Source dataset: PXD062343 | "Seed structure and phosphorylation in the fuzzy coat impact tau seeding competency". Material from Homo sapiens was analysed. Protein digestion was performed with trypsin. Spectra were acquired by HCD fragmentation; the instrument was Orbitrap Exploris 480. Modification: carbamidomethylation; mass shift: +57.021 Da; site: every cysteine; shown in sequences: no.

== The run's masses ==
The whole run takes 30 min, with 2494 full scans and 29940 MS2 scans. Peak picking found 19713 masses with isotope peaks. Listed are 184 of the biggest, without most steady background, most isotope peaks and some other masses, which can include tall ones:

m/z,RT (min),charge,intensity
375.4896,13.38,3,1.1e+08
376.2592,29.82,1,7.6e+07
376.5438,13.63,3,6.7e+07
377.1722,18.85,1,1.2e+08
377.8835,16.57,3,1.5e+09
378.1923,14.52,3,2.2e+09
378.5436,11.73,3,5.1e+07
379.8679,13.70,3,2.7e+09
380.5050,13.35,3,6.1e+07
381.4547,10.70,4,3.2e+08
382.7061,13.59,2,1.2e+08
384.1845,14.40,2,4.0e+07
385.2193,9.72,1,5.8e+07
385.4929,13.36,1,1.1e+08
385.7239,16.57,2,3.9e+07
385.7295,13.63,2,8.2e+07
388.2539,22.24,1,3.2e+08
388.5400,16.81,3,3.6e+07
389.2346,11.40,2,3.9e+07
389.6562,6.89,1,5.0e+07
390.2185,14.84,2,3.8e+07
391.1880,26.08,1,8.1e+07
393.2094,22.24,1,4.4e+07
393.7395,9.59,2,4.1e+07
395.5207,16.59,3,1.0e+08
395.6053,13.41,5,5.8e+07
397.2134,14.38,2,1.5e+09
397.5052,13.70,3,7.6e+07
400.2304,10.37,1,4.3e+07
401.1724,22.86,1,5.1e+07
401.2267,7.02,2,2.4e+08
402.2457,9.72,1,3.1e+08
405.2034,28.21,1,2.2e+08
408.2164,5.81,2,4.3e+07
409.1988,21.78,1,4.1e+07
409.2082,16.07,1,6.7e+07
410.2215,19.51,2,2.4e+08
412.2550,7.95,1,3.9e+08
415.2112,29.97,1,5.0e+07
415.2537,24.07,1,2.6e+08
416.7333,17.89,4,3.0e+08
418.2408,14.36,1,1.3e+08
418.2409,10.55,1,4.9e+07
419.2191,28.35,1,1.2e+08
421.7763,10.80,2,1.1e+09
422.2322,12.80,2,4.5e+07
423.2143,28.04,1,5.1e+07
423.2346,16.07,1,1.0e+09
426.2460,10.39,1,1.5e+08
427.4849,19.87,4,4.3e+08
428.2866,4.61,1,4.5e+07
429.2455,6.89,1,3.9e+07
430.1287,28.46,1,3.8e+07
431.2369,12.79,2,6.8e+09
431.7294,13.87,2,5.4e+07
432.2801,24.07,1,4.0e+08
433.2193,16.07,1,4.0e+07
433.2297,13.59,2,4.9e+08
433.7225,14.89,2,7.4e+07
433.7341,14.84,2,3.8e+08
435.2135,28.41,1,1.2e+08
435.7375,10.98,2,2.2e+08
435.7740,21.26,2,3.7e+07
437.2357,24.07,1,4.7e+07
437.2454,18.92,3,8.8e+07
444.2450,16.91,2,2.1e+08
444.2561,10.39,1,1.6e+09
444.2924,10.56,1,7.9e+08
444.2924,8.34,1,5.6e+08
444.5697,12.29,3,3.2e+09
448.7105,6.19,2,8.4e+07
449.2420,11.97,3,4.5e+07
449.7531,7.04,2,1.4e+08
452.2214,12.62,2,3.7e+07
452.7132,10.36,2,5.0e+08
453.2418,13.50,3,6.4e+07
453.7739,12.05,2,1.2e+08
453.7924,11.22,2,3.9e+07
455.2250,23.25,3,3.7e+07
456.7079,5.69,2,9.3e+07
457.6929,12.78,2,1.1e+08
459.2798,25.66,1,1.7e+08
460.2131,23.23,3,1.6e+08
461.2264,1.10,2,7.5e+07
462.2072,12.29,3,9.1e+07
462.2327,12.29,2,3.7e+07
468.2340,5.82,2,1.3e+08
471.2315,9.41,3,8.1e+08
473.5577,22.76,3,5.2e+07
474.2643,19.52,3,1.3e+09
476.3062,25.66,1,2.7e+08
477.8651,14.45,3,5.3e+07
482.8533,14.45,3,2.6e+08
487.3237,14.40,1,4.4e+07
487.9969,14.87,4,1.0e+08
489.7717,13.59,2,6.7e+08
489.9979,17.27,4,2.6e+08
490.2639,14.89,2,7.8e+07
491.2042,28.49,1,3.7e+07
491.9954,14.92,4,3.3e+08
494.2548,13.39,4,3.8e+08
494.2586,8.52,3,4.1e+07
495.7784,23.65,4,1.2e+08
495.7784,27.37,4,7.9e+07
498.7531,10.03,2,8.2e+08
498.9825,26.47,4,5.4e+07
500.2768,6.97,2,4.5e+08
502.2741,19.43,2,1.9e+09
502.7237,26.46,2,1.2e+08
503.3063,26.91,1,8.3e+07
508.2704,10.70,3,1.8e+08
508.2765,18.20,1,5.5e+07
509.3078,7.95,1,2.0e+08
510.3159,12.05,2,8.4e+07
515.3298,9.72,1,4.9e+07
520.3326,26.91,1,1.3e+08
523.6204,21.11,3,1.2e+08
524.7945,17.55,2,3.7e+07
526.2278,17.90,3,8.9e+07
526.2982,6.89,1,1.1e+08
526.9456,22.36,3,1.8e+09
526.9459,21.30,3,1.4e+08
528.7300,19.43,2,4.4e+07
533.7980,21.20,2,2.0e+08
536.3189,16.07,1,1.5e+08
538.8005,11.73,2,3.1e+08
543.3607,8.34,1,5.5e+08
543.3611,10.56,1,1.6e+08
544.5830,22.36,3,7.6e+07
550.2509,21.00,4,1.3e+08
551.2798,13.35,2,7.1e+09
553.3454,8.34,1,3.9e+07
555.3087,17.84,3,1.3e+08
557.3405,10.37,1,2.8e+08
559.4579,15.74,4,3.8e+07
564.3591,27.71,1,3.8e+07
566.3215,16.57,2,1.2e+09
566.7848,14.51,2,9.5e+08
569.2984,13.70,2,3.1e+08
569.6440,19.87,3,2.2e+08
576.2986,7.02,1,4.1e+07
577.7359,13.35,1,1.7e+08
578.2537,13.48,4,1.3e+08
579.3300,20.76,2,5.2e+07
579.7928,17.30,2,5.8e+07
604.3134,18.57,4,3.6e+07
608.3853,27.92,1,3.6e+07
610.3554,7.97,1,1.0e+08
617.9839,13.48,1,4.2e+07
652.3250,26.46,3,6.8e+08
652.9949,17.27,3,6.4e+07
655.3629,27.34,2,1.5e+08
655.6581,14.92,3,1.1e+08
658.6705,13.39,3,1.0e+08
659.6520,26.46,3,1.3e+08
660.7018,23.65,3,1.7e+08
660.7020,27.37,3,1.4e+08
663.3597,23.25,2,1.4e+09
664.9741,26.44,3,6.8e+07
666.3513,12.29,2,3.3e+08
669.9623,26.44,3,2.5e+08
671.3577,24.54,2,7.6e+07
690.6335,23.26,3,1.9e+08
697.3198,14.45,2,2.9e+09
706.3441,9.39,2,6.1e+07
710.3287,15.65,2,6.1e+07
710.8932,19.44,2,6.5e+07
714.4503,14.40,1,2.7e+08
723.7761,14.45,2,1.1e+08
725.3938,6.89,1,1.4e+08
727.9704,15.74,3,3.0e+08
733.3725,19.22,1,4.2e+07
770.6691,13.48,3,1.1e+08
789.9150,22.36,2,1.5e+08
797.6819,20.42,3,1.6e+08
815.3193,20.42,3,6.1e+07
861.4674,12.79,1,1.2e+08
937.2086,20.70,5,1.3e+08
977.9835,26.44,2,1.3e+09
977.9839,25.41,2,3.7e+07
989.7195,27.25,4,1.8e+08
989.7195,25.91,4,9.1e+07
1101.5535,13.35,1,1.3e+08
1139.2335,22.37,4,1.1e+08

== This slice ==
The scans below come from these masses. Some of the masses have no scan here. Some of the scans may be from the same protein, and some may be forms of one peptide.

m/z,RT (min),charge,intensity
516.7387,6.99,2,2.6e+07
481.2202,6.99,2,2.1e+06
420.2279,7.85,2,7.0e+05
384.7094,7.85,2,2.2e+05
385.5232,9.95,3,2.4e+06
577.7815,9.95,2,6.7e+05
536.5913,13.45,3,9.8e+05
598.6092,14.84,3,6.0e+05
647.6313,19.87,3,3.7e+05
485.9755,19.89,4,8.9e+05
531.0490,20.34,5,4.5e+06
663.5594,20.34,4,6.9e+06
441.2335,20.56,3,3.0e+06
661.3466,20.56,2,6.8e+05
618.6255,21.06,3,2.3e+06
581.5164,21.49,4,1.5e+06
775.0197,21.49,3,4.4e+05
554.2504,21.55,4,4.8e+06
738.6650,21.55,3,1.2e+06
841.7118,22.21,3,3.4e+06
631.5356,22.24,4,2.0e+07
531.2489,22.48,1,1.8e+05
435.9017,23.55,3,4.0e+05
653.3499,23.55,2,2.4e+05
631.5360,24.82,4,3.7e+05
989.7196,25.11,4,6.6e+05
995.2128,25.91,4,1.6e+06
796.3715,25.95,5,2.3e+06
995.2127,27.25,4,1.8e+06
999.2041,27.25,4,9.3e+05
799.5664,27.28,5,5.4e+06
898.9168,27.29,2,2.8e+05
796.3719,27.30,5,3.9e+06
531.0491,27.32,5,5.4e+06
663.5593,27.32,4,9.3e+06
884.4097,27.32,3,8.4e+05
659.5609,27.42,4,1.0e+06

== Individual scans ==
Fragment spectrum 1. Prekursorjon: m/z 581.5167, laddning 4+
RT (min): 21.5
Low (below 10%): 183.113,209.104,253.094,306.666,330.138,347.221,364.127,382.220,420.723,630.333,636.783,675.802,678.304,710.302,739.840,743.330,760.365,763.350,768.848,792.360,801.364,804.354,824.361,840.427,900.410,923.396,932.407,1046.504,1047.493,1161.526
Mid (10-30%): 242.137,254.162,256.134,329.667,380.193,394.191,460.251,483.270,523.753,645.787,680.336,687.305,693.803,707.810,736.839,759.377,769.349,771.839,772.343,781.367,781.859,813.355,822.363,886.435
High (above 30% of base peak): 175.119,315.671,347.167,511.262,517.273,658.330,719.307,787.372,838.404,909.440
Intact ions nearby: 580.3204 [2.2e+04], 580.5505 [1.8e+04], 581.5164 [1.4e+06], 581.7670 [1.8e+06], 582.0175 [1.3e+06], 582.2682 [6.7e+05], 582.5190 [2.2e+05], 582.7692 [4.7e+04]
Peptide call: PRQEFEVM[Oxidation]EDHAGTYGLGDR (99%)
Assigned peaks:
- 175.12: y1
- 209.10: int HA
- 253.09: int DH
- 254.16: b2
- 256.13: b4(2+)
- 329.67: b5(2+)
- 330.14: y3-NH3
- 347.17: y3
- 382.22: b3
- 394.19: b6(2+)
- 460.25: y4
- 483.27: a4
- 511.26: b4
- 517.27: y5
- 523.75: y10(2+)
- 630.33: a5
- 636.78: y12-H2O(2+)
- 645.79: y12(2+)
- 658.33: b5
- 680.34: y6
- 687.31: y13-CH4SO(2+)
- 707.81: b11(2+)
- 710.30: y13-H2O(2+)
- 719.31: y13(2+)
- 736.84: y14-CH4SO(2+)
- 743.33: b12(2+)
- 759.38: a6
- 768.85: y14(2+)
- 769.35: y14(2+) iso1
- 771.84: b13(2+)
- 772.34: b13(2+) iso1
- 787.37: b6
- 813.36: b14-H2O(2+)
- 822.36: b14(2+)
- 824.36: y15-H2O(2+)
- 838.40: y8
- 886.44: b7
- 909.44: y9
- 923.40: b16-H2O(2+)
- 932.41: b16(2+)
- 1046.50: y10
- 1161.53: y11

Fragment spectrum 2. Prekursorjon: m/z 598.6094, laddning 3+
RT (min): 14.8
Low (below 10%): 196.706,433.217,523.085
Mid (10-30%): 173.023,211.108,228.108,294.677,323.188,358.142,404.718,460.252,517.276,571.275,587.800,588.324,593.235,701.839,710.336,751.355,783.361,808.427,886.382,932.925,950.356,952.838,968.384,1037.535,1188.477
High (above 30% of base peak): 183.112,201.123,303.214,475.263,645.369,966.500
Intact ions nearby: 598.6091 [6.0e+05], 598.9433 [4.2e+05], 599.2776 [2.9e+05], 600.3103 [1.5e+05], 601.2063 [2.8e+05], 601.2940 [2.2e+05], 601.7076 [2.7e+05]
Peptide call: EVM[Oxidation]EDHAGTYGLGDRK (99%)
Assigned peaks:
- 201.12: a2
- 211.11: b2-H2O
- 294.68: y5(2+)
- 303.21: y2
- 323.19: y6(2+)
- 358.14: b3-H2O
- 404.72: y7(2+)
- 475.26: y4
- 587.80: y11(2+)
- 645.37: y6
- 751.36: y14-CH4SO(2+)
- 783.36: y14(2+)
- 808.43: y7
- 966.50: y9
- 968.38: b9-H2O
- 1037.54: y10
- 1188.48: b11-H2O

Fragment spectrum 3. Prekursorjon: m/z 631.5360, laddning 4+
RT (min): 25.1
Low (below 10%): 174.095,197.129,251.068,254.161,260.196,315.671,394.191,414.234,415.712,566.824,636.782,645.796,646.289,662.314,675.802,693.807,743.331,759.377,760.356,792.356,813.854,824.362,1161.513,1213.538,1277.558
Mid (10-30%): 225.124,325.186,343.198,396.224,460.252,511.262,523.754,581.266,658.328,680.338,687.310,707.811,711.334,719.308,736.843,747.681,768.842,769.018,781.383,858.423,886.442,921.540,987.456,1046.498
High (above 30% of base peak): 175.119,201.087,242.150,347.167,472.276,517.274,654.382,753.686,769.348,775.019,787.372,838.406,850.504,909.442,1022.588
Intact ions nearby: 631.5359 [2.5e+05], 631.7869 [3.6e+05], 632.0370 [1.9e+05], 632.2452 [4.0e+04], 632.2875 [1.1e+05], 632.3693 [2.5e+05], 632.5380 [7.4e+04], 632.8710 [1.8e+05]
Against scan 1, this peptide measures about 200.08 Da heavier. Shared peaks include that scan's y6, y8, y9, y10, y10(2+), y12(2+), y13(2+) and y14(2+). Moved by the same mass: scan 1's b6 to 987.46 (b8 here).
Peptide call: AEPRQEFEVM[Oxidation]EDHAGTYGLGDR (99%)
Assigned peaks:
- 175.12: y1
- 201.09: b2
- 254.16: int PR
- 347.17: y3
- 460.25: y4
- 511.26: int EPRQ
- 517.27: y5
- 523.75: y10(2+)
- 581.27: y11(2+)
- 636.78: y12-H2O(2+)
- 645.80: y12(2+)
- 658.33: int PRQEF
- 680.34: y6
- 687.31: y13-CH4SO(2+)
- 719.31: y13(2+)
- 736.84: y14-CH4SO(2+)
- 768.84: y14(2+)
- 775.02: y20(3+)
- 781.38: y7
- 787.37: int PRQEFE
- 824.36: y15-H2O(2+)
- 838.41: y8
- 909.44: y9
- 987.46: b8
- 1046.50: y10

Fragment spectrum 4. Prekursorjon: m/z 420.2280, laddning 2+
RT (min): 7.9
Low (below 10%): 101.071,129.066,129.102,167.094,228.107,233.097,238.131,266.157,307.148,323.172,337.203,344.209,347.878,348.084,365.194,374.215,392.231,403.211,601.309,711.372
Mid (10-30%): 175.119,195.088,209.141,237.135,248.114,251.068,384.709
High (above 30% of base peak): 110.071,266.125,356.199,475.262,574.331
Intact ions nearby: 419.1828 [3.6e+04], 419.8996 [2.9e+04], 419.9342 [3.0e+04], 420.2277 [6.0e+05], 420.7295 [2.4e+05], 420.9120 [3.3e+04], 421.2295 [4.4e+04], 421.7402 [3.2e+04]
Peptide call: AGHVTQAR (99%)
Assigned peaks:
- 101.07: a2
- 110.07: immonium H
- 129.07: b2
- 167.09: int GH-CO
- 175.12: y1
- 195.09: int GH
- 209.14: int HV-CO
- 237.14: int HV
- 248.11: b3-H2O
- 266.13: b3
- 356.20: y6(2+)
- 365.19: b4
- 374.22: y3
- 384.71: y7(2+)
- 475.26: y4
- 574.33: y5

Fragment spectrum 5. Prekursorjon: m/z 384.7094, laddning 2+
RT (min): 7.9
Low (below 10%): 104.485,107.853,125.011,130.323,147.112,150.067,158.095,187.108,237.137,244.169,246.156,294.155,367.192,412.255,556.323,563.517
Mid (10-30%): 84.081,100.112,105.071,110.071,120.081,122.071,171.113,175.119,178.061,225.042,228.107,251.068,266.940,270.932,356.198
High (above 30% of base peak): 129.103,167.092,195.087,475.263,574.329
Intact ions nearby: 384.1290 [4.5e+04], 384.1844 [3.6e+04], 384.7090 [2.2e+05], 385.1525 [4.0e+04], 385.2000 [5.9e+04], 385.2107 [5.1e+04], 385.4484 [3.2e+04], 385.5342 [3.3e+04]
Compared with scan 4, this peptide measures about 71.04 Da lighter. The peaks in common include that scan's y1, y4, y5 and y6(2+). Shifted by that mass: scan 4's b3 to 195.09 (b2 here), b4 to 294.16 (b3 here).
Peptide call: GHVTQAR (98%)
Assigned peaks:
- 110.07: immonium H
- 158.10: y1-NH3
- 167.09: a2
- 175.12: y1
- 195.09: b2
- 246.16: y2
- 294.16: b3
- 356.20: y6(2+)
- 475.26: y4
- 556.32: y5-H2O
- 574.33: y5

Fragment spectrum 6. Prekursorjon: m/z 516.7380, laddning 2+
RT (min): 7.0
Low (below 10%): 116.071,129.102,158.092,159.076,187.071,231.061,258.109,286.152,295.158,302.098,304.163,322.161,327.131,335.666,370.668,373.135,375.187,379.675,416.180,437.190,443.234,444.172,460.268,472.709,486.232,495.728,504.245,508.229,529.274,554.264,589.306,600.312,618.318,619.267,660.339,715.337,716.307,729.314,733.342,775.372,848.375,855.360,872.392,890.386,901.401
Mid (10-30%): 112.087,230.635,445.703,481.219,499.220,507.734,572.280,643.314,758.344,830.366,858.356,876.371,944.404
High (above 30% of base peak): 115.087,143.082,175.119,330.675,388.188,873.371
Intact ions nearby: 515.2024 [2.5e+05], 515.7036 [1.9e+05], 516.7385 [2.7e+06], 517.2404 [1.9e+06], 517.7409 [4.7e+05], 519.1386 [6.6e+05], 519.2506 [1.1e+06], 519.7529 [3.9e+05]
Peptide call: AADDAERER (99%)
Assigned peaks:
- 112.09: immonium R-NH3
- 115.09: a2
- 143.08: b2
- 158.09: y1-NH3
- 159.08: int AD-CO
- 175.12: y1
- 187.07: int AD
- 231.06: int DD
- 258.11: b3
- 286.15: y2-H2O
- 295.16: y4(2+)
- 302.10: int ADD
- 304.16: y2
- 322.16: y5-NH3(2+)
- 330.68: y5(2+)
- 373.14: b4
- 379.68: y6-NH3(2+)
- 388.19: y6(2+)
- 416.18: a5
- 437.19: y7-NH3(2+)
- 443.23: y3-NH3
- 444.17: b5
- 445.70: y7(2+)
- 460.27: y3
- 472.71: y8-NH3(2+)
- 481.22: y8(2+)
- 486.23: int AERE
- 507.73: prec-H2O(2+)
- 508.23: prec-NH3(2+)
- 572.28: y4-NH3
- 589.31: y4
- 643.31: y5-NH3
- 660.34: y5
- 729.31: b7
- 758.34: y6-NH3
- 775.37: y6
- 830.37: a8
- 858.36: b8
- 872.39: y7-H2O
- 873.37: y7-NH3
- 890.39: y7
- 944.40: y8-NH3

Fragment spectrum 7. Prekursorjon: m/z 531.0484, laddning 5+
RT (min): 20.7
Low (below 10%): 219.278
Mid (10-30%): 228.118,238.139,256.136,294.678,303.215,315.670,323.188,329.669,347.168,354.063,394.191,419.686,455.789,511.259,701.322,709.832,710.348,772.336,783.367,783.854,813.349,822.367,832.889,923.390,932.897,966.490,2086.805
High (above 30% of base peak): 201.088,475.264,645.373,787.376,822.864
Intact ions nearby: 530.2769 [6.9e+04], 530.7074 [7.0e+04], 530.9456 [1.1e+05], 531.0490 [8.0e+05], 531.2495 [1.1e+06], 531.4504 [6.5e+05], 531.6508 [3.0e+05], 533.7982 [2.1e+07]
Against scan 3, the neutral mass is about 128.09 Da heavier. Shared peaks include that scan's b2. Moved by the same mass, divided by the ion's charge: scan 3's y1 to 303.22 (y2 here), y3 to 475.26 (y4 here), y5 to 645.37 (y6 here), y8 to 966.49 (y9 here), y12(2+) to 709.83 (y13(2+) here).
Peptide call: AEPRQEFEVM[Oxidation]EDHAGTYGLGDRK (90%)
Assigned peaks:
- 201.09: b2
- 238.14: y4(2+)
- 294.68: y5(2+)
- 303.22: y2
- 323.19: y6(2+)
- 347.17: b6-H2O(2+)
- 475.26: y4
- 645.37: y6
- 701.32: y13-NH3(2+)
- 709.83: y13(2+)
- 783.37: y14(2+)
- 787.38: int PRQEFE
- 832.89: y15(2+)
- 966.49: y9

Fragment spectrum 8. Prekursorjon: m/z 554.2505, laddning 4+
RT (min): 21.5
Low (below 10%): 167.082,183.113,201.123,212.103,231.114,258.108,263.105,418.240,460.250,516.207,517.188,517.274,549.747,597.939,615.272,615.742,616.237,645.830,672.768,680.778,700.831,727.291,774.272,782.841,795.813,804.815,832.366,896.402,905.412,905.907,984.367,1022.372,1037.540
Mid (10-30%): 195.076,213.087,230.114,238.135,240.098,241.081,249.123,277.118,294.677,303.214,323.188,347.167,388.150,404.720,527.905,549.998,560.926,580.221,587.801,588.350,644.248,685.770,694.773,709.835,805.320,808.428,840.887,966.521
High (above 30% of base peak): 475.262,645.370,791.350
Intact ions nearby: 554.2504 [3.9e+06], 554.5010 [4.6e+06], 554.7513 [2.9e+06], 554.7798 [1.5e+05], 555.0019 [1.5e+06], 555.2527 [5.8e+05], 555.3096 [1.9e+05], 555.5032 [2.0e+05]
Against scan 2, this peptide measures about 420.17 Da heavier. The peaks in common include that scan's y4, y5(2+), y6, y6(2+), y7, y7(2+), y10 and y11(2+).
Peptide call: QEFEVM[Dioxidation]EDHAGTYGLGDRK (90%)
Assigned peaks:
- 230.11: a2
- 238.14: y4(2+)
- 240.10: b2-H2O
- 241.08: b2-NH3
- 249.12: int EF-CO
- 258.11: b2
- 263.11: int VM[Dioxidation]
- 277.12: int EF
- 294.68: y5(2+)
- 303.21: y2
- 323.19: y6(2+)
- 388.15: b3-NH3
- 404.72: y7(2+)
- 418.24: y3
- 475.26: y4
- 516.21: b4-H2O
- 517.19: b4-NH3
- 527.91: y14(3+)
- 549.75: prec-H2O(4+)
- 550.00: prec-NH3(4+)
- 560.93: y15(3+)
- 580.22: b9-H2O(2+)
- 587.80: y11(2+)
- 588.35: y5
- 615.27: b5-H2O
- 615.74: b10-H2O(2+)
- 616.24: b10-NH3(2+)
- 644.25: b11-H2O(2+)
- 645.37: y6
- 694.77: b12-H2O(2+)
- 700.83: y13-H2O(2+)
- 709.84: y13(2+)
- 782.84: y14-NH3(2+)
- 791.35: y14(2+)
- 804.82: b14-H2O(2+)
- 805.32: b14-H2O(2+) iso1
- 808.43: y7
- 832.37: y15-NH3(2+)
- 840.89: y15(2+)
- 896.40: y16-H2O(2+)
- 905.41: y16(2+)
- 905.91: y16(2+) iso1
- 1022.37: b8-H2O
- 1037.54: y10

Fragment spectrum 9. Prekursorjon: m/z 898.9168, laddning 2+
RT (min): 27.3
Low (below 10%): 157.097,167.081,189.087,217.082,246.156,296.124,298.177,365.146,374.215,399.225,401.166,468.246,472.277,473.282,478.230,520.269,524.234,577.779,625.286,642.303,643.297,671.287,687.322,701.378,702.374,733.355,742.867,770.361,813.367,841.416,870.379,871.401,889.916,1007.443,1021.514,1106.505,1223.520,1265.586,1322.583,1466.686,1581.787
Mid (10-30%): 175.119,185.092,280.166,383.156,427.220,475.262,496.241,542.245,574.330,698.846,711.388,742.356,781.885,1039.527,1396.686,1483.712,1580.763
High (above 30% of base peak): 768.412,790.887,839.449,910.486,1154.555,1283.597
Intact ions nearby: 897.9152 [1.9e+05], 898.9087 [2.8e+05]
Compared with scan 4, this peptide measures about 957.38 Da heavier. Recurring here: that scan's y1, y3, y4 and y5. Shifted by that mass: that scan's b3 to 1223.52 (b12 here), b4 to 1322.58 (b13 here).
Peptide call: DTPSLEDEAAGHVTQAR (90%)
Assigned peaks:
- 157.10: int PS-CO
- 167.08: int PS-H2O
- 175.12: y1
- 185.09: int PS
- 189.09: a2
- 217.08: b2
- 246.16: y2
- 280.17: int PSL-H2O
- 296.12: b3-H2O
- 298.18: int PSL
- 374.22: y3
- 383.16: b4-H2O
- 399.23: int TPSL
- 401.17: b4
- 427.22: int PSLE
- 475.26: y4
- 496.24: b5-H2O
- 520.27: y10(2+)
- 542.25: int PSLED
- 574.33: y5
- 577.78: y11(2+)
- 625.29: b6-H2O
- 642.30: y12(2+)
- 643.30: b6
- 671.29: int PSLEDE
- 698.85: y13(2+)
- 711.39: y6
- 733.36: y14-H2O(2+)
- 742.36: y14(2+)
- 768.41: y7
- 781.89: y15-H2O(2+)
- 790.89: y15(2+)
- 839.45: y8
- 841.42: y16(2+)
- 889.92: prec-H2O(2+)
- 910.49: y9
- 1021.51: y10-H2O
- 1039.53: y10
- 1154.56: y11
- 1223.52: b12
- 1265.59: y12-H2O
- 1283.60: y12
- 1322.58: b13
- 1396.69: y13
- 1466.69: y14-NH3
- 1483.71: y14
- 1580.76: y15

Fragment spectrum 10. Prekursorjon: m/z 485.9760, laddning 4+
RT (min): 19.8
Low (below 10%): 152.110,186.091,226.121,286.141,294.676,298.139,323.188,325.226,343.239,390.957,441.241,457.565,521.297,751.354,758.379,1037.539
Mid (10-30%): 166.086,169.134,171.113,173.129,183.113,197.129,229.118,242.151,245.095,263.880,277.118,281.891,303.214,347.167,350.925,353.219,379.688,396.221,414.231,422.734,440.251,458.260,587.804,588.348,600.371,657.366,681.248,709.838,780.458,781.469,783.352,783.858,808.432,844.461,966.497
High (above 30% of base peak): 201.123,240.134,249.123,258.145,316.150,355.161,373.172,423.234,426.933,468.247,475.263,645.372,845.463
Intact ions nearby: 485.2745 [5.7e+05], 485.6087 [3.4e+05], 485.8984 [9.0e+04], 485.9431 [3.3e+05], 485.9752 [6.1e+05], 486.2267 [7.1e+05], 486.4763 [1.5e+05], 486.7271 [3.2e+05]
Against scan 2, the neutral mass is about 147.07 Da heavier. Shared peaks include scan 2's y5(2+), y6, y6(2+), y7, y9, y10, y11(2+) and y14(2+).
Peptide call: FEVM[Oxidation]EDHAGTYGLGDRK (99%)
Assigned peaks:
- 152.11: y2(2+)
- 249.12: a2
- 277.12: b2
- 286.14: int LGD
- 294.68: y5(2+)
- 303.21: y2
- 323.19: y6(2+)
- 475.26: y4
- 587.80: y11(2+)
- 588.35: y5
- 645.37: y6
- 709.84: y13(2+)
- 751.35: y14-CH4SO(2+)
- 783.35: y14(2+)
- 783.86: y14(2+) iso1
- 808.43: y7
- 966.50: y9
- 1037.54: y10

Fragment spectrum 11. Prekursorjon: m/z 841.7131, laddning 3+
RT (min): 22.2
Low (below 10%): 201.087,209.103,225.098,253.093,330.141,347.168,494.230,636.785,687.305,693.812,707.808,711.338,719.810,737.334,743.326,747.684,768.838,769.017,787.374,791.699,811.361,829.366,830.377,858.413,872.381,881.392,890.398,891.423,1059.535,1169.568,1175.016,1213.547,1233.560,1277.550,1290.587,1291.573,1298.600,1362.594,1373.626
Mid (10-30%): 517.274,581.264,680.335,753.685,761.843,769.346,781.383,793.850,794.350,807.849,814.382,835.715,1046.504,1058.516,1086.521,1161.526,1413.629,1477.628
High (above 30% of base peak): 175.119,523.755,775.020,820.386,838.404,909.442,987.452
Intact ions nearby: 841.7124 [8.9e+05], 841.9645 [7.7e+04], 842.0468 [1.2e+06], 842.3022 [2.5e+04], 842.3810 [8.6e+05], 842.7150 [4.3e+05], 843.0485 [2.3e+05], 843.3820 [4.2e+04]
Same neutral mass as scan 3, at another charge, but 3 min earlier. Shared peaks include scan 3's y7, y8, y9, y10, y10(2+), y11(2+), y14(2+) and y20(3+).
Peptide call: AEPRQEFEVM[Oxidation]EDHAGTYGLGDR (99%)
Assigned peaks:
- 175.12: y1
- 201.09: b2
- 209.10: int HA
- 225.10: int DH-CO
- 253.09: int DH
- 330.14: y3-NH3
- 347.17: y3
- 494.23: b8(2+)
- 517.27: y5
- 523.76: y10(2+)
- 581.26: y11(2+)
- 636.79: y12-H2O(2+)
- 680.34: y6
- 711.34: b6
- 768.84: y14(2+)
- 775.02: y20(3+)
- 781.38: y7
- 787.37: int PRQEFE
- 807.85: b13(2+)
- 820.39: y8-H2O
- 835.72: prec-H2O(3+)
- 838.40: y8
- 858.41: b7
- 891.42: y9-H2O
- 909.44: y9
- 987.45: b8
- 1046.50: y10
- 1086.52: b9
- 1161.53: y11
- 1175.02: b21(2+)
- 1233.56: b10
- 1290.59: y12
- 1298.60: b11-CH4SO
- 1362.59: b11
- 1413.63: b12-CH4SO
- 1477.63: b12

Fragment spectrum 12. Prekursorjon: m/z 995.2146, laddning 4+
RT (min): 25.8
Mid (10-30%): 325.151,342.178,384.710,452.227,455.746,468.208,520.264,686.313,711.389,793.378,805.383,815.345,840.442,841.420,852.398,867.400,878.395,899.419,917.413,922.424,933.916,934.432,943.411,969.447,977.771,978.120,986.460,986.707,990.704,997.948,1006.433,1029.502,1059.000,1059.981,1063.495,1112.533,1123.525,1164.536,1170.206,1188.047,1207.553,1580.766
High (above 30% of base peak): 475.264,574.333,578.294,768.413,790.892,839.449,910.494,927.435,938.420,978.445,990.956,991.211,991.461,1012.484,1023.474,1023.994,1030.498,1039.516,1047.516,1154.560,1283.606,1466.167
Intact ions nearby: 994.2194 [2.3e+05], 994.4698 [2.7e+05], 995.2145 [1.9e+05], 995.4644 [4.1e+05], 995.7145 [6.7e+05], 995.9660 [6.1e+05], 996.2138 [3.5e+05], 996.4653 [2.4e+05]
Relative to scan 9, the neutral mass is about 2181.01 Da heavier. Shared peaks include that scan's y9, y10, y10(2+), y11, y12, y15, y15(2+) and y16(2+).
Peptide call: QAAAQPHTEIPEGTTAEEAGIGDTPSLEDEAAGHVTQAR with a sodium ion in place of a proton (+21.982 Da); the site is not settled (90%)
Assigned peaks:
- 325.15: b4-NH3
- 342.18: b4
- 384.71: y7(2+)
- 452.23: b5-H2O
- 455.75: y9(2+)
- 475.26: y4
- 520.26: y10(2+)
- 574.33: y5
- 578.29: int PHTEI
- 711.39: y6
- 768.41: y7
- 790.89: y15(2+)
- 793.38: b16-H2O(2+)
- 805.38: b8
- 839.45: y8
- 841.42: y16(2+)
- 910.49: y9
- 917.41: b9-NH3
- 922.42: b18-H2O(2+)
- 934.43: b9
- 938.42: y18(2+)
- 977.77: y29(3+)
- 986.46: b20-H2O(2+)
- 990.70: prec-H2O(4+)
- 990.96: prec-NH3(4+)
- 991.21: prec-NH3(4+) iso1
- 991.46: prec-NH3(4+) iso2
- 1023.47: y20(2+)
- 1029.50: b10-H2O
- 1030.50: b10-NH3
- 1039.52: y10
- 1047.52: b10
- 1059.00: y21(2+)
- 1123.53: y22(2+)
- 1154.56: y11
- 1170.21: y34(3+)
- 1188.05: y23(2+)
- 1283.61: y12
- 1466.17: y29(2+)
- 1580.77: y15

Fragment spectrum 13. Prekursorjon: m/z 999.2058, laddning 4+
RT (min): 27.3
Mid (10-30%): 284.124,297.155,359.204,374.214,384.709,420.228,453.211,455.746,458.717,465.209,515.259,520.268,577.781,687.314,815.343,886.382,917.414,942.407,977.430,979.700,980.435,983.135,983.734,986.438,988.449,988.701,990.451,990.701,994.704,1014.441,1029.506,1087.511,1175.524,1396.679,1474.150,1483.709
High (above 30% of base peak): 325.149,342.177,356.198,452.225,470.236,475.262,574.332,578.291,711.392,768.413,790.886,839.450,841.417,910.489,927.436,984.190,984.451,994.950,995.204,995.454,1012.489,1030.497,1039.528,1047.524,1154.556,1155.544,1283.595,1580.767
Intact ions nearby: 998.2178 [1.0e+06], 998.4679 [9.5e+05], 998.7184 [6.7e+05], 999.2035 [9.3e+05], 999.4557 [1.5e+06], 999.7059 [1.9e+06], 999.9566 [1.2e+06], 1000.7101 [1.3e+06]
Against scan 12, this peptide measures about 15.96 Da heavier. Recurring here: scan 12's y9(2+), y10, y10(2+), y11, y12, y15, y15(2+) and y16(2+). Shifted by that mass, divided by the ion's charge: scan 12's y29(2+) to 1474.15, y34(3+) to 1175.52.
Peptide call: QAAAQPHTEIPEGTTAEEAGIGDTPSLEDEAAGHVTQAR with a calcium ion in place of two protons (+37.947 Da); the site is not settled (90%)
Assigned peaks:
- 297.16: int AQP
- 325.15: b4-NH3
- 342.18: b4
- 356.20: y6(2+)
- 374.21: y3
- 384.71: y7(2+)
- 420.23: y8(2+)
- 452.23: b5-H2O
- 453.21: b5-NH3
- 455.75: y9(2+)
- 458.72: b9-H2O(2+)
- 465.21: int PHTE
- 470.24: b5
- 475.26: y4
- 515.26: b10-H2O(2+)
- 520.27: y10(2+)
- 574.33: y5
- 577.78: y11(2+)
- 578.29: int PHTEI
- 687.31: b7-NH3
- 711.39: y6
- 768.41: y7
- 790.89: y15(2+)
- 839.45: y8
- 841.42: y16(2+)
- 910.49: y9
- 917.41: b9-NH3
- 927.44: y18(2+)
- 994.70: prec-H2O(4+)
- 994.95: prec-NH3(4+)
- 995.20: prec-NH3(4+) iso1
- 995.45: prec-NH3(4+) iso2
- 1012.49: y20(2+)
- 1014.44: b20(2+)
- 1029.51: b10-H2O
- 1030.50: b10-NH3
- 1039.53: y10
- 1047.52: b10
- 1154.56: y11
- 1175.52: y34(3+)
- 1283.60: y12
- 1396.68: y13
- 1474.15: y29(2+)
- 1483.71: y14
- 1580.77: y15

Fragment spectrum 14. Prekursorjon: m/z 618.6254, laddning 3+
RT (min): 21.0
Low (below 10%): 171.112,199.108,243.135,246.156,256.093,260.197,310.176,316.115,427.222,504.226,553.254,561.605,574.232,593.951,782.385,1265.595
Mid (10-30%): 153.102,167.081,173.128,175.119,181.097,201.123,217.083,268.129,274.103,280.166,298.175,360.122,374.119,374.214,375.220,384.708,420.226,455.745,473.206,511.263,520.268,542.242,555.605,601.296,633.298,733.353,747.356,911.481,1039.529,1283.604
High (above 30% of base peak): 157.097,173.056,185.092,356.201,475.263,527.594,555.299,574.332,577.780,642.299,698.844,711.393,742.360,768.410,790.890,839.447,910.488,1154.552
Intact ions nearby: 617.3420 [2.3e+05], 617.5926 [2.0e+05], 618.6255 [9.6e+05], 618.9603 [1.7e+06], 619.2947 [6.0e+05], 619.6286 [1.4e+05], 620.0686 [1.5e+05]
Relative to scan 9, the neutral mass is about 57.04 Da heavier. The peaks in common include scan 9's y10(2+), y11, y11(2+), y12, y12(2+), y13(2+), y14(2+) and y15(2+).
Peptide call: GDTPSLEDEAAGHVTQAR (99%)
Assigned peaks:
- 157.10: int PS-CO
- 167.08: int PS-H2O
- 171.11: int TP-CO
- 173.06: b2
- 173.13: int SL-CO
- 175.12: y1
- 181.10: int TP-H2O
- 185.09: int PS
- 199.11: int TP
- 201.12: int SL
- 217.08: int DT
- 243.14: int LE
- 246.16: y2
- 256.09: b3-H2O
- 274.10: b3
- 280.17: int PSL-H2O
- 298.18: int PSL
- 316.12: int DEA
- 356.20: y6(2+)
- 374.12: int EDE
- 374.21: y3
- 384.71: y7(2+)
- 420.23: y8(2+)
- 427.22: int PSLE
- 455.75: y9(2+)
- 475.26: y4
- 511.26: y10-H2O(2+)
- 520.27: y10(2+)
- 527.59: y15(3+)
- 542.24: int PSLED
- 553.25: b6-H2O
- 574.33: y5
- 577.78: y11(2+)
- 633.30: y12-H2O(2+)
- 642.30: y12(2+)
- 698.84: y13(2+)
- 711.39: y6
- 733.35: y14-H2O(2+)
- 742.36: y14(2+)
- 768.41: y7
- 790.89: y15(2+)
- 839.45: y8
- 910.49: y9
- 1039.53: y10
- 1154.55: y11
- 1265.60: y12-H2O
- 1283.60: y12

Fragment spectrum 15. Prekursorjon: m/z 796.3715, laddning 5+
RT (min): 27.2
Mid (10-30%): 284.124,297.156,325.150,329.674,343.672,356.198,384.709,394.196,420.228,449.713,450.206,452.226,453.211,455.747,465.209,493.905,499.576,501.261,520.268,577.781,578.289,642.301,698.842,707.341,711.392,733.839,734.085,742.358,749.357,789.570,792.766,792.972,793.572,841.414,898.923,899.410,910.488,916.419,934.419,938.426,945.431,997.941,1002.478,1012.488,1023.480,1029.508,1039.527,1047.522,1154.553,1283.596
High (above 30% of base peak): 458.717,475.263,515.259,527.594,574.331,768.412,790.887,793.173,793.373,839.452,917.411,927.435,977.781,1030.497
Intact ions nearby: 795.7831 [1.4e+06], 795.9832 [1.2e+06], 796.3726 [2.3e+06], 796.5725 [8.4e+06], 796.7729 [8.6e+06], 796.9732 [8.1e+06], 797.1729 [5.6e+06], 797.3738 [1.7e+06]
The same neutral mass as scan 12, at another charge. A modification may sit on another residue here, which would move the fragments between the two sites. The peaks in common include that scan's y9(2+), y10, y10(2+), y11, y12, y15(2+), y16(2+) and y29(3+).
Peptide call: QAAAQPHTEIPEGTTAEEAGIGDTPSLEDEAAGHVTQAR with a sodium ion in place of a proton (+21.982 Da); the site is not settled (90%)
Assigned peaks:
- 284.12: int PEG
- 297.16: int AQP
- 325.15: b4-NH3
- 343.67: b7-H2O(2+)
- 356.20: y6(2+)
- 384.71: y7(2+)
- 394.20: b8-H2O(2+)
- 420.23: y8(2+)
- 452.23: b5-H2O
- 453.21: b5-NH3
- 455.75: y9(2+)
- 458.72: b9-H2O(2+)
- 465.21: int PHTE
- 475.26: y4
- 515.26: b10-H2O(2+)
- 520.27: y10(2+)
- 527.59: y15(3+)
- 574.33: y5
- 577.78: y11(2+)
- 578.29: int PHTEI
- 642.30: y12(2+)
- 698.84: y13(2+)
- 707.34: b14-H2O(2+)
- 711.39: y6
- 742.36: y14(2+)
- 768.41: y7
- 790.89: y15(2+)
- 792.77: prec-H2O(5+)
- 792.97: prec-NH3(5+)
- 793.17: prec-NH3(5+) iso1
- 793.37: prec-NH3(5+) iso2
- 793.57: prec-NH3(5+) iso3
- 839.45: y8
- 841.41: y16(2+)
- 898.92: y17(2+)
- 910.49: y9
- 916.42: b9-H2O
- 917.41: b9-NH3
- 927.44: y18(2+)
- 945.43: y28(3+)
- 977.78: y29(3+)
- 997.94: b20-NH3(2+)
- 1012.49: y20(2+)
- 1029.51: b10-H2O
- 1030.50: b10-NH3
- 1039.53: y10
- 1047.52: b10
- 1154.55: y11
- 1283.60: y12

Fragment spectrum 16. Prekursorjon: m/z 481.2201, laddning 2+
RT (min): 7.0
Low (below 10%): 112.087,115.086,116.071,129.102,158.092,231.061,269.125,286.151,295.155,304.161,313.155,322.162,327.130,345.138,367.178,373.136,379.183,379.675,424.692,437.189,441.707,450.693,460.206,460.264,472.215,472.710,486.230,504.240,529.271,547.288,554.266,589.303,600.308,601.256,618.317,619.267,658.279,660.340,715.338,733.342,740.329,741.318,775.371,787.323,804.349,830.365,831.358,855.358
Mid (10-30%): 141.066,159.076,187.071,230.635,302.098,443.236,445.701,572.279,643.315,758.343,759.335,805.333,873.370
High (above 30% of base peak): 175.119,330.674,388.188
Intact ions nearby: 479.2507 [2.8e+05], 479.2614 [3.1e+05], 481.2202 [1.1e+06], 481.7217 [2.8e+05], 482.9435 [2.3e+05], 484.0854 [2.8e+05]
Relative to scan 6, the neutral mass is about 71.04 Da lighter. The two peak together, so the shorter may have broken off the longer in the ion source. Recurring here: scan 6's y3, y4, y4(2+), y5, y5(2+), y6, y6(2+) and y7(2+). Shifted by that mass: that scan's b3 to 187.07 (b2 here), b4 to 302.10 (b3 here), b5 to 373.14 (b4 here), b7 to 658.28 (b6 here), b8 to 787.32 (b7 here).
Peptide call: ADDAERER (99%)
Assigned peaks:
- 112.09: immonium R-NH3
- 158.09: y1-NH3
- 159.08: a2
- 175.12: y1
- 187.07: b2
- 231.06: int DD
- 286.15: y2-H2O
- 295.16: y4(2+)
- 302.10: b3
- 304.16: y2
- 322.16: y5-NH3(2+)
- 330.67: y5(2+)
- 345.14: a4
- 373.14: b4
- 379.18: y6-H2O(2+)
- 379.68: y6-NH3(2+)
- 388.19: y6(2+)
- 437.19: y7-NH3(2+)
- 443.24: y3-NH3
- 445.70: y7(2+)
- 460.26: y3
- 472.22: prec-H2O(2+)
- 472.71: prec-NH3(2+)
- 486.23: int AERE
- 572.28: y4-NH3
- 589.30: y4
- 643.32: y5-NH3
- 658.28: b6
- 660.34: y5
- 758.34: y6-NH3
- 775.37: y6
- 787.32: b7
- 873.37: y7-NH3

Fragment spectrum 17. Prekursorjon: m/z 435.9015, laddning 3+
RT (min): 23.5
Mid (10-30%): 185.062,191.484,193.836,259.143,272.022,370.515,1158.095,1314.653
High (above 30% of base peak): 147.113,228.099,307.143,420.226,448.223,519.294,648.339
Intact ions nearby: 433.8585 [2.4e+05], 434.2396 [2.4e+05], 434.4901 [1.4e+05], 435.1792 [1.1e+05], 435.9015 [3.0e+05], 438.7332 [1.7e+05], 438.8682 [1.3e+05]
Peptide call: KMSTPIEVLCK (99%)
Assigned peaks:
- 147.11: y1
- 307.14: y2
- 420.23: y3
- 448.22: b4
- 519.29: y4
- 648.34: y5

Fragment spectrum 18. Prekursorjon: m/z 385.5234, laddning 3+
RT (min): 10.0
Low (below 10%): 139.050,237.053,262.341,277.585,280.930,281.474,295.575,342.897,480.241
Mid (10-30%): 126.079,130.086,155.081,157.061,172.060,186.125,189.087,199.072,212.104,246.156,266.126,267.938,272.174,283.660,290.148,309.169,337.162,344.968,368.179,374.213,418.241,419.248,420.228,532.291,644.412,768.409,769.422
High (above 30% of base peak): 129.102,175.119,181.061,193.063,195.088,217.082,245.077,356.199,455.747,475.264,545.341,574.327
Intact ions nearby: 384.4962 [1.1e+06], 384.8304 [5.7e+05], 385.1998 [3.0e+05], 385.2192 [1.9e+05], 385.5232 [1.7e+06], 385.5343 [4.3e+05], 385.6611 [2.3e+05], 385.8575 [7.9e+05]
Compared with scan 4, this peptide measures about 315.11 Da heavier. Shared peaks include that scan's y1, y3, y4, y5 and y6(2+).
Peptide call: DEAAGHVTQAR (99%)
Assigned peaks:
- 175.12: y1
- 195.09: int GH
- 217.08: a2
- 245.08: b2
- 246.16: y2
- 266.13: int AGH
- 337.16: int AAGH
- 356.20: y6(2+)
- 374.21: y3
- 420.23: y8(2+)
- 455.75: y9(2+)
- 475.26: y4
- 574.33: y5
- 768.41: y7

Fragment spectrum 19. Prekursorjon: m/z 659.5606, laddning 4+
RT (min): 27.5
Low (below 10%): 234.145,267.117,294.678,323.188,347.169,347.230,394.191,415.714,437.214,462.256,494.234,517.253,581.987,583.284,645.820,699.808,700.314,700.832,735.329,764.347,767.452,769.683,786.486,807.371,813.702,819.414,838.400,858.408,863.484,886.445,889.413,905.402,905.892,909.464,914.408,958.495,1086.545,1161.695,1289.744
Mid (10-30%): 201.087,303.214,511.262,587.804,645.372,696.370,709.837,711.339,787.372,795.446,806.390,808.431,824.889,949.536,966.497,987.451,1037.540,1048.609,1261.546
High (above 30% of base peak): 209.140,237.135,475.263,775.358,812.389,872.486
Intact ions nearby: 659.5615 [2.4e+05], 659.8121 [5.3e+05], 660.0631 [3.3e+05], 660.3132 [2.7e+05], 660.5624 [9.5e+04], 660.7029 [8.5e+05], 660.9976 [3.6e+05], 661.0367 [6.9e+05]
Compared with scan 7, the neutral mass is about 15.99 Da lighter. Recurring here: scan 7's b2, y2, y4, y5(2+), y6, y6(2+), y9 and y13(2+). Shifted by that mass, divided by the ion's charge: that scan's y14(2+) to 775.36, y15(2+) to 824.89.
Peptide call: AEPRQEFEVMEDHAGTYGLGDRK (99%)
Assigned peaks:
- 201.09: b2
- 294.68: y5(2+)
- 303.21: y2
- 323.19: y6(2+)
- 347.17: b6-H2O(2+)
- 437.21: b4-NH3
- 475.26: y4
- 494.23: b8(2+)
- 511.26: int EPRQ
- 587.80: y11(2+)
- 645.37: y6
- 700.83: y13-H2O(2+)
- 709.84: y13(2+)
- 711.34: b6
- 775.36: y14(2+)
- 787.37: int PRQEFE
- 808.43: y7
- 812.39: y21(3+)
- 824.89: y15(2+)
- 858.41: b7
- 889.41: y16(2+)
- 905.40: b16-H2O(2+)
- 905.89: b16-NH3(2+)
- 909.46: y8
- 914.41: b16(2+)
- 966.50: y9
- 987.45: b8
- 1037.54: y10

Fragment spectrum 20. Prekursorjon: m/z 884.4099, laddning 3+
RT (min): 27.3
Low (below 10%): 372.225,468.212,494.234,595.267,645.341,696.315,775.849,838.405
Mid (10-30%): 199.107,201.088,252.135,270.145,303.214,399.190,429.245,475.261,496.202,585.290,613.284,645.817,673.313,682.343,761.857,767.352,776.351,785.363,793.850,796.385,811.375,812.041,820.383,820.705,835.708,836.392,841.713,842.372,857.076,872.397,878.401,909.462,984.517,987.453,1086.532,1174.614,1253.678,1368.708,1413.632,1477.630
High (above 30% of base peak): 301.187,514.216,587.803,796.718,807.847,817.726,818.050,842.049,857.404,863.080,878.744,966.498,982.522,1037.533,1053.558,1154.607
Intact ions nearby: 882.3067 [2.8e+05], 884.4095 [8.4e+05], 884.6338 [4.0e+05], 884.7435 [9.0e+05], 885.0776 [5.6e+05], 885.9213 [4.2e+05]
Same neutral mass as scan 7, at another charge, but 7 min later. The peaks in common include scan 7's b2, y2, y4 and y9.
Peptide call: AEPRQEFEVM[Oxidation]EDHAGTYGLGDRK (90%)
Assigned peaks:
- 201.09: b2
- 270.15: a3
- 303.21: y2
- 475.26: y4
- 494.23: b8(2+)
- 587.80: y11(2+)
- 785.36: y20(3+)
- 807.85: b13(2+)
- 863.08: prec-CH4SO(3+)
- 878.40: prec-H2O(3+)
- 878.74: prec-NH3(3+)
- 909.46: y8
- 966.50: y9
- 987.45: b8
- 1037.53: y10
- 1086.53: b9
- 1174.61: y11
- 1413.63: b12-CH4SO
- 1477.63: b12

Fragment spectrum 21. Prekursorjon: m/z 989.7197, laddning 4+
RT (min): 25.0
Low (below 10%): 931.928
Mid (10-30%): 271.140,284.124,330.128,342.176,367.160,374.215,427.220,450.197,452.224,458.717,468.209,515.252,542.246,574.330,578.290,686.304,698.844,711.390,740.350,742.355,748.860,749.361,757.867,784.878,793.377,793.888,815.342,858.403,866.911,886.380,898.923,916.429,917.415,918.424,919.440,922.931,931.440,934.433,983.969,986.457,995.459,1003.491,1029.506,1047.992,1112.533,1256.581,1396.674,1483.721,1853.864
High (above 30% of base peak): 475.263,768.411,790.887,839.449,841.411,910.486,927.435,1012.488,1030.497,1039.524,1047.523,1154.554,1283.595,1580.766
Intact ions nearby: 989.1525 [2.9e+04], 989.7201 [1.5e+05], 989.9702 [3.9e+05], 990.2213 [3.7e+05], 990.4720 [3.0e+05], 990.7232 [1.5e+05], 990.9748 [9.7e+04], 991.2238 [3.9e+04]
Relative to scan 15, this peptide measures about 21.97 Da lighter. Shared peaks include scan 15's y12, y13(2+), y14(2+), y15(2+), y16(2+), y17(2+), y18(2+) and y20(2+).
Peptide call: QAAAQPHTEIPEGTTAEEAGIGDTPSLEDEAAGHVTQAR (99%)
Assigned peaks:
- 271.14: b3
- 284.12: int PEG
- 330.13: int AEE
- 342.18: b4
- 374.22: y3
- 427.22: int PSLE
- 452.22: b5-H2O
- 458.72: b9-H2O(2+)
- 475.26: y4
- 542.25: int PSLED
- 574.33: y5
- 578.29: int PHTEI
- 698.84: y13(2+)
- 711.39: y6
- 742.36: y14(2+)
- 757.87: b15-H2O(2+)
- 768.41: y7
- 790.89: y15(2+)
- 793.38: b16-H2O(2+)
- 839.45: y8
- 841.41: y16(2+)
- 858.40: b17-NH3(2+)
- 866.91: b17(2+)
- 898.92: y17(2+)
- 910.49: y9
- 916.43: b9-H2O
- 917.42: b9-NH3
- 918.42: y18-H2O(2+)
- 927.44: y18(2+)
- 931.44: b18(2+)
- 934.43: b9
- 983.97: y19(2+)
- 986.46: b20-H2O(2+)
- 995.46: b20(2+)
- 1003.49: y20-H2O(2+)
- 1012.49: y20(2+)
- 1029.51: b10-H2O
- 1030.50: b10-NH3
- 1039.52: y10
- 1047.52: b10
- 1112.53: y22(2+)
- 1154.55: y11
- 1256.58: b12-NH3
- 1283.60: y12
- 1396.67: y13
- 1483.72: y14
- 1580.77: y15
- 1853.86: y18

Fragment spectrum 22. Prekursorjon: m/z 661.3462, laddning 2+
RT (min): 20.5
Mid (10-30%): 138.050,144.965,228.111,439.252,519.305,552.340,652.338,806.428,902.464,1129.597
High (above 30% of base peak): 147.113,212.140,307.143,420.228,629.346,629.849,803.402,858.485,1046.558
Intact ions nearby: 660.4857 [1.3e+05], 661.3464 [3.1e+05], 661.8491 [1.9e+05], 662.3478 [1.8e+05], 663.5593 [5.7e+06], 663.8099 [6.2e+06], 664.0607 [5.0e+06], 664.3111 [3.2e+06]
Relative to scan 17, this peptide measures about 16.00 Da heavier. The peaks in common include that scan's y1, y2, y3 and y4.
Peptide call: KM[Oxidation]STPIEVLCK (99%)
Assigned peaks:
- 147.11: y1
- 212.14: b2-CH4SO
- 307.14: y2
- 420.23: y3
- 519.31: y4
- 552.34: int PIEVL
- 629.35: prec-CH4SO(2+)
- 629.85: prec-CH4SO(2+) iso1
- 652.34: prec-H2O(2+)
- 803.40: b7
- 858.49: y7
- 902.46: b8
- 1046.56: y9
- 1129.60: y10-CH4SO

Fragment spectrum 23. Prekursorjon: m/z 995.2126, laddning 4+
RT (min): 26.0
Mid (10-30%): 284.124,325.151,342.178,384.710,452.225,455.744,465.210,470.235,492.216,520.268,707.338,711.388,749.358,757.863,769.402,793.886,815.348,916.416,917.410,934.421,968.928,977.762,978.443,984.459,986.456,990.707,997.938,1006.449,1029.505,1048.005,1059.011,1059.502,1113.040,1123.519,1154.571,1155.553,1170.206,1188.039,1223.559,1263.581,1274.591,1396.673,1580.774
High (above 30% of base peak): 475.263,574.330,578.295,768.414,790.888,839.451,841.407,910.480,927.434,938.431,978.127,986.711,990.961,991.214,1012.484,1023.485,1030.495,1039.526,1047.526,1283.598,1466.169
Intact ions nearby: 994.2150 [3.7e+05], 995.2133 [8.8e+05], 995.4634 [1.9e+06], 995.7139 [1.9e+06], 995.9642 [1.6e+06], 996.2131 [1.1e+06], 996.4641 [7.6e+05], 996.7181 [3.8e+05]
Same neutral mass as scan 15, in a different charge state. A modification may sit on another residue here, which would move the fragments between the two sites. The peaks in common include scan 15's y10, y10(2+), y11, y12, y15(2+), y16(2+), y18(2+) and y20(2+).
Peptide call: QAAAQPHTEIPEGTTAEEAGIGDTPSLEDEAAGHVTQAR with a sodium ion in place of a proton (+21.982 Da) (unlocalised) (90%)
Assigned peaks:
- 284.12: int PEG
- 325.15: b4-NH3
- 342.18: b4
- 384.71: y7(2+)
- 452.23: b5-H2O
- 455.74: y9(2+)
- 465.21: int PHTE
- 470.24: b5
- 475.26: y4
- 520.27: y10(2+)
- 574.33: y5
- 578.30: int PHTEI
- 707.34: b14-H2O(2+)
- 711.39: y6
- 749.36: y22(3+)
- 757.86: b15-H2O(2+)
- 768.41: y7
- 790.89: y15(2+)
- 793.89: b16-NH3(2+)
- 839.45: y8
- 841.41: y16(2+)
- 910.48: y9
- 916.42: b9-H2O
- 917.41: b9-NH3
- 927.43: y18(2+)
- 968.93: b19-H2O(2+)
- 990.71: prec-H2O(4+)
- 990.96: prec-NH3(4+)
- 991.21: prec-NH3(4+) iso1
- 997.94: b20-NH3(2+)
- 1006.45: b20(2+)
- 1012.48: y20(2+)
- 1029.51: b10-H2O
- 1030.50: b10-NH3
- 1039.53: y10
- 1047.53: b10
- 1048.01: y21(2+)
- 1123.52: y22(2+)
- 1154.57: y11
- 1170.21: y34(3+)
- 1188.04: y23(2+)
- 1223.56: y24(2+)
- 1283.60: y12
- 1396.67: y13
- 1466.17: y29(2+)
- 1580.77: y15

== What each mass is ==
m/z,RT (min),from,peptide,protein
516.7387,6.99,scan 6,AADDAERER,CSNK1D
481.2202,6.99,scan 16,ADDAERER,CSNK1D
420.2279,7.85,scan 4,AGHVTQAR,a variant or close relative of MAPT
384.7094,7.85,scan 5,GHVTQAR,a variant or close relative of MAPT
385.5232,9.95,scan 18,DEAAGHVTQAR,a variant or close relative of MAPT
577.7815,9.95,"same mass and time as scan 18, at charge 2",DEAAGHVTQAR,a variant or close relative of MAPT
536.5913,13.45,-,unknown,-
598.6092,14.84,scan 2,EVM[Oxidation]EDHAGTYGLGDRK,MAPT
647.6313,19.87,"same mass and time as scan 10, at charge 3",FEVM[Oxidation]EDHAGTYGLGDRK,MAPT
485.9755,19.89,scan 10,FEVM[Oxidation]EDHAGTYGLGDRK,MAPT
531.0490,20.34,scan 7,AEPRQEFEVM[Oxidation]EDHAGTYGLGDRK,MAPT
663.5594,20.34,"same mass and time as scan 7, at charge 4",AEPRQEFEVM[Oxidation]EDHAGTYGLGDRK,MAPT
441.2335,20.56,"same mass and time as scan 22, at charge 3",KM[Oxidation]STPIEVLCK,CSNK1D (or a close relative)
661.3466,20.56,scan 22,KM[Oxidation]STPIEVLCK,CSNK1D (or a close relative)
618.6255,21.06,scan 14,GDTPSLEDEAAGHVTQAR,a variant or close relative of MAPT
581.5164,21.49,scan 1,PRQEFEVM[Oxidation]EDHAGTYGLGDR,MAPT
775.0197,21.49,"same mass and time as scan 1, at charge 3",PRQEFEVM[Oxidation]EDHAGTYGLGDR,MAPT
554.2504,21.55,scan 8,QEFEVM[Dioxidation]EDHAGTYGLGDRK,MAPT
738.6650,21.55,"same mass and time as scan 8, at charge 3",QEFEVM[Dioxidation]EDHAGTYGLGDRK,MAPT
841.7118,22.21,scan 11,AEPRQEFEVM[Oxidation]EDHAGTYGLGDR,MAPT
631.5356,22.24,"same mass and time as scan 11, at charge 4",AEPRQEFEVM[Oxidation]EDHAGTYGLGDR,MAPT
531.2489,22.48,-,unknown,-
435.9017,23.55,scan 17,KMSTPIEVLCK,CSNK1D (or a close relative)
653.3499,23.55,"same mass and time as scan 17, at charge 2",KMSTPIEVLCK,CSNK1D (or a close relative)
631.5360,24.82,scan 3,AEPRQEFEVM[Oxidation]EDHAGTYGLGDR,MAPT
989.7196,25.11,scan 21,QAAAQPHTEIPEGTTAEEAGIGDTPSLEDEAAGHVTQAR,a variant or close relative of MAPT
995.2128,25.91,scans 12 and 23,QAAAQPHTEIPEGTTAEEAGIGDTPSLEDEAAGHVTQAR with a sodium ion in place of a proton (+21.982 Da); the site is not settled,a variant or close relative of MAPT
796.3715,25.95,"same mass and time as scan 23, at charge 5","QAAAQPHTEIPEGTTAEEAGIGDTPSLEDEAAGHVTQAR, carrying a sodium ion in place of a proton (+21.982 Da) at an undetermined site",a variant or close relative of MAPT
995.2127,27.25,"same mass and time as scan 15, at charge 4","QAAAQPHTEIPEGTTAEEAGIGDTPSLEDEAAGHVTQAR, carrying a sodium ion in place of a proton (+21.982 Da) at an undetermined site",a variant or close relative of MAPT
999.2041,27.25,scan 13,"QAAAQPHTEIPEGTTAEEAGIGDTPSLEDEAAGHVTQAR, carrying a calcium ion in place of two protons (+37.947 Da) at an undetermined site",a variant or close relative of MAPT
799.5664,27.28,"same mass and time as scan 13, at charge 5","QAAAQPHTEIPEGTTAEEAGIGDTPSLEDEAAGHVTQAR and a calcium ion in place of two protons (+37.947 Da), position not fixed by the fragments",a variant or close relative of MAPT
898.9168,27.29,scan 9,DTPSLEDEAAGHVTQAR,a variant or close relative of MAPT
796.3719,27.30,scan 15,QAAAQPHTEIPEGTTAEEAGIGDTPSLEDEAAGHVTQAR with a sodium ion in place of a proton (+21.982 Da) (unlocalised),a variant or close relative of MAPT
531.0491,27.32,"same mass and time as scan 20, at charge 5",AEPRQEFEVM[Oxidation]EDHAGTYGLGDRK,MAPT
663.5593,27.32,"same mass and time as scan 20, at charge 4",AEPRQEFEVM[Oxidation]EDHAGTYGLGDRK,MAPT
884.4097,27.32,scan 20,AEPRQEFEVM[Oxidation]EDHAGTYGLGDRK,MAPT
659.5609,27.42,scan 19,AEPRQEFEVMEDHAGTYGLGDRK,MAPT

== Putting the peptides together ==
- Scans 1, 2, 3, 4, 5, 7, 8, 9, 10, 11, 12, 13, 14, 15, 18, 19, 20, 21 and 23: 12 peptides of Microtubule-associated protein tau (MAPT, P10636) or of its close relatives.
- Scans 6, 16, 17 and 22: 3 peptides of Casein kinase I isoform delta (CSNK1D, P48730). These scans cover residues 232-242 and 300-308 of its 415 residues. 1 of the peptides could also come from a close relative.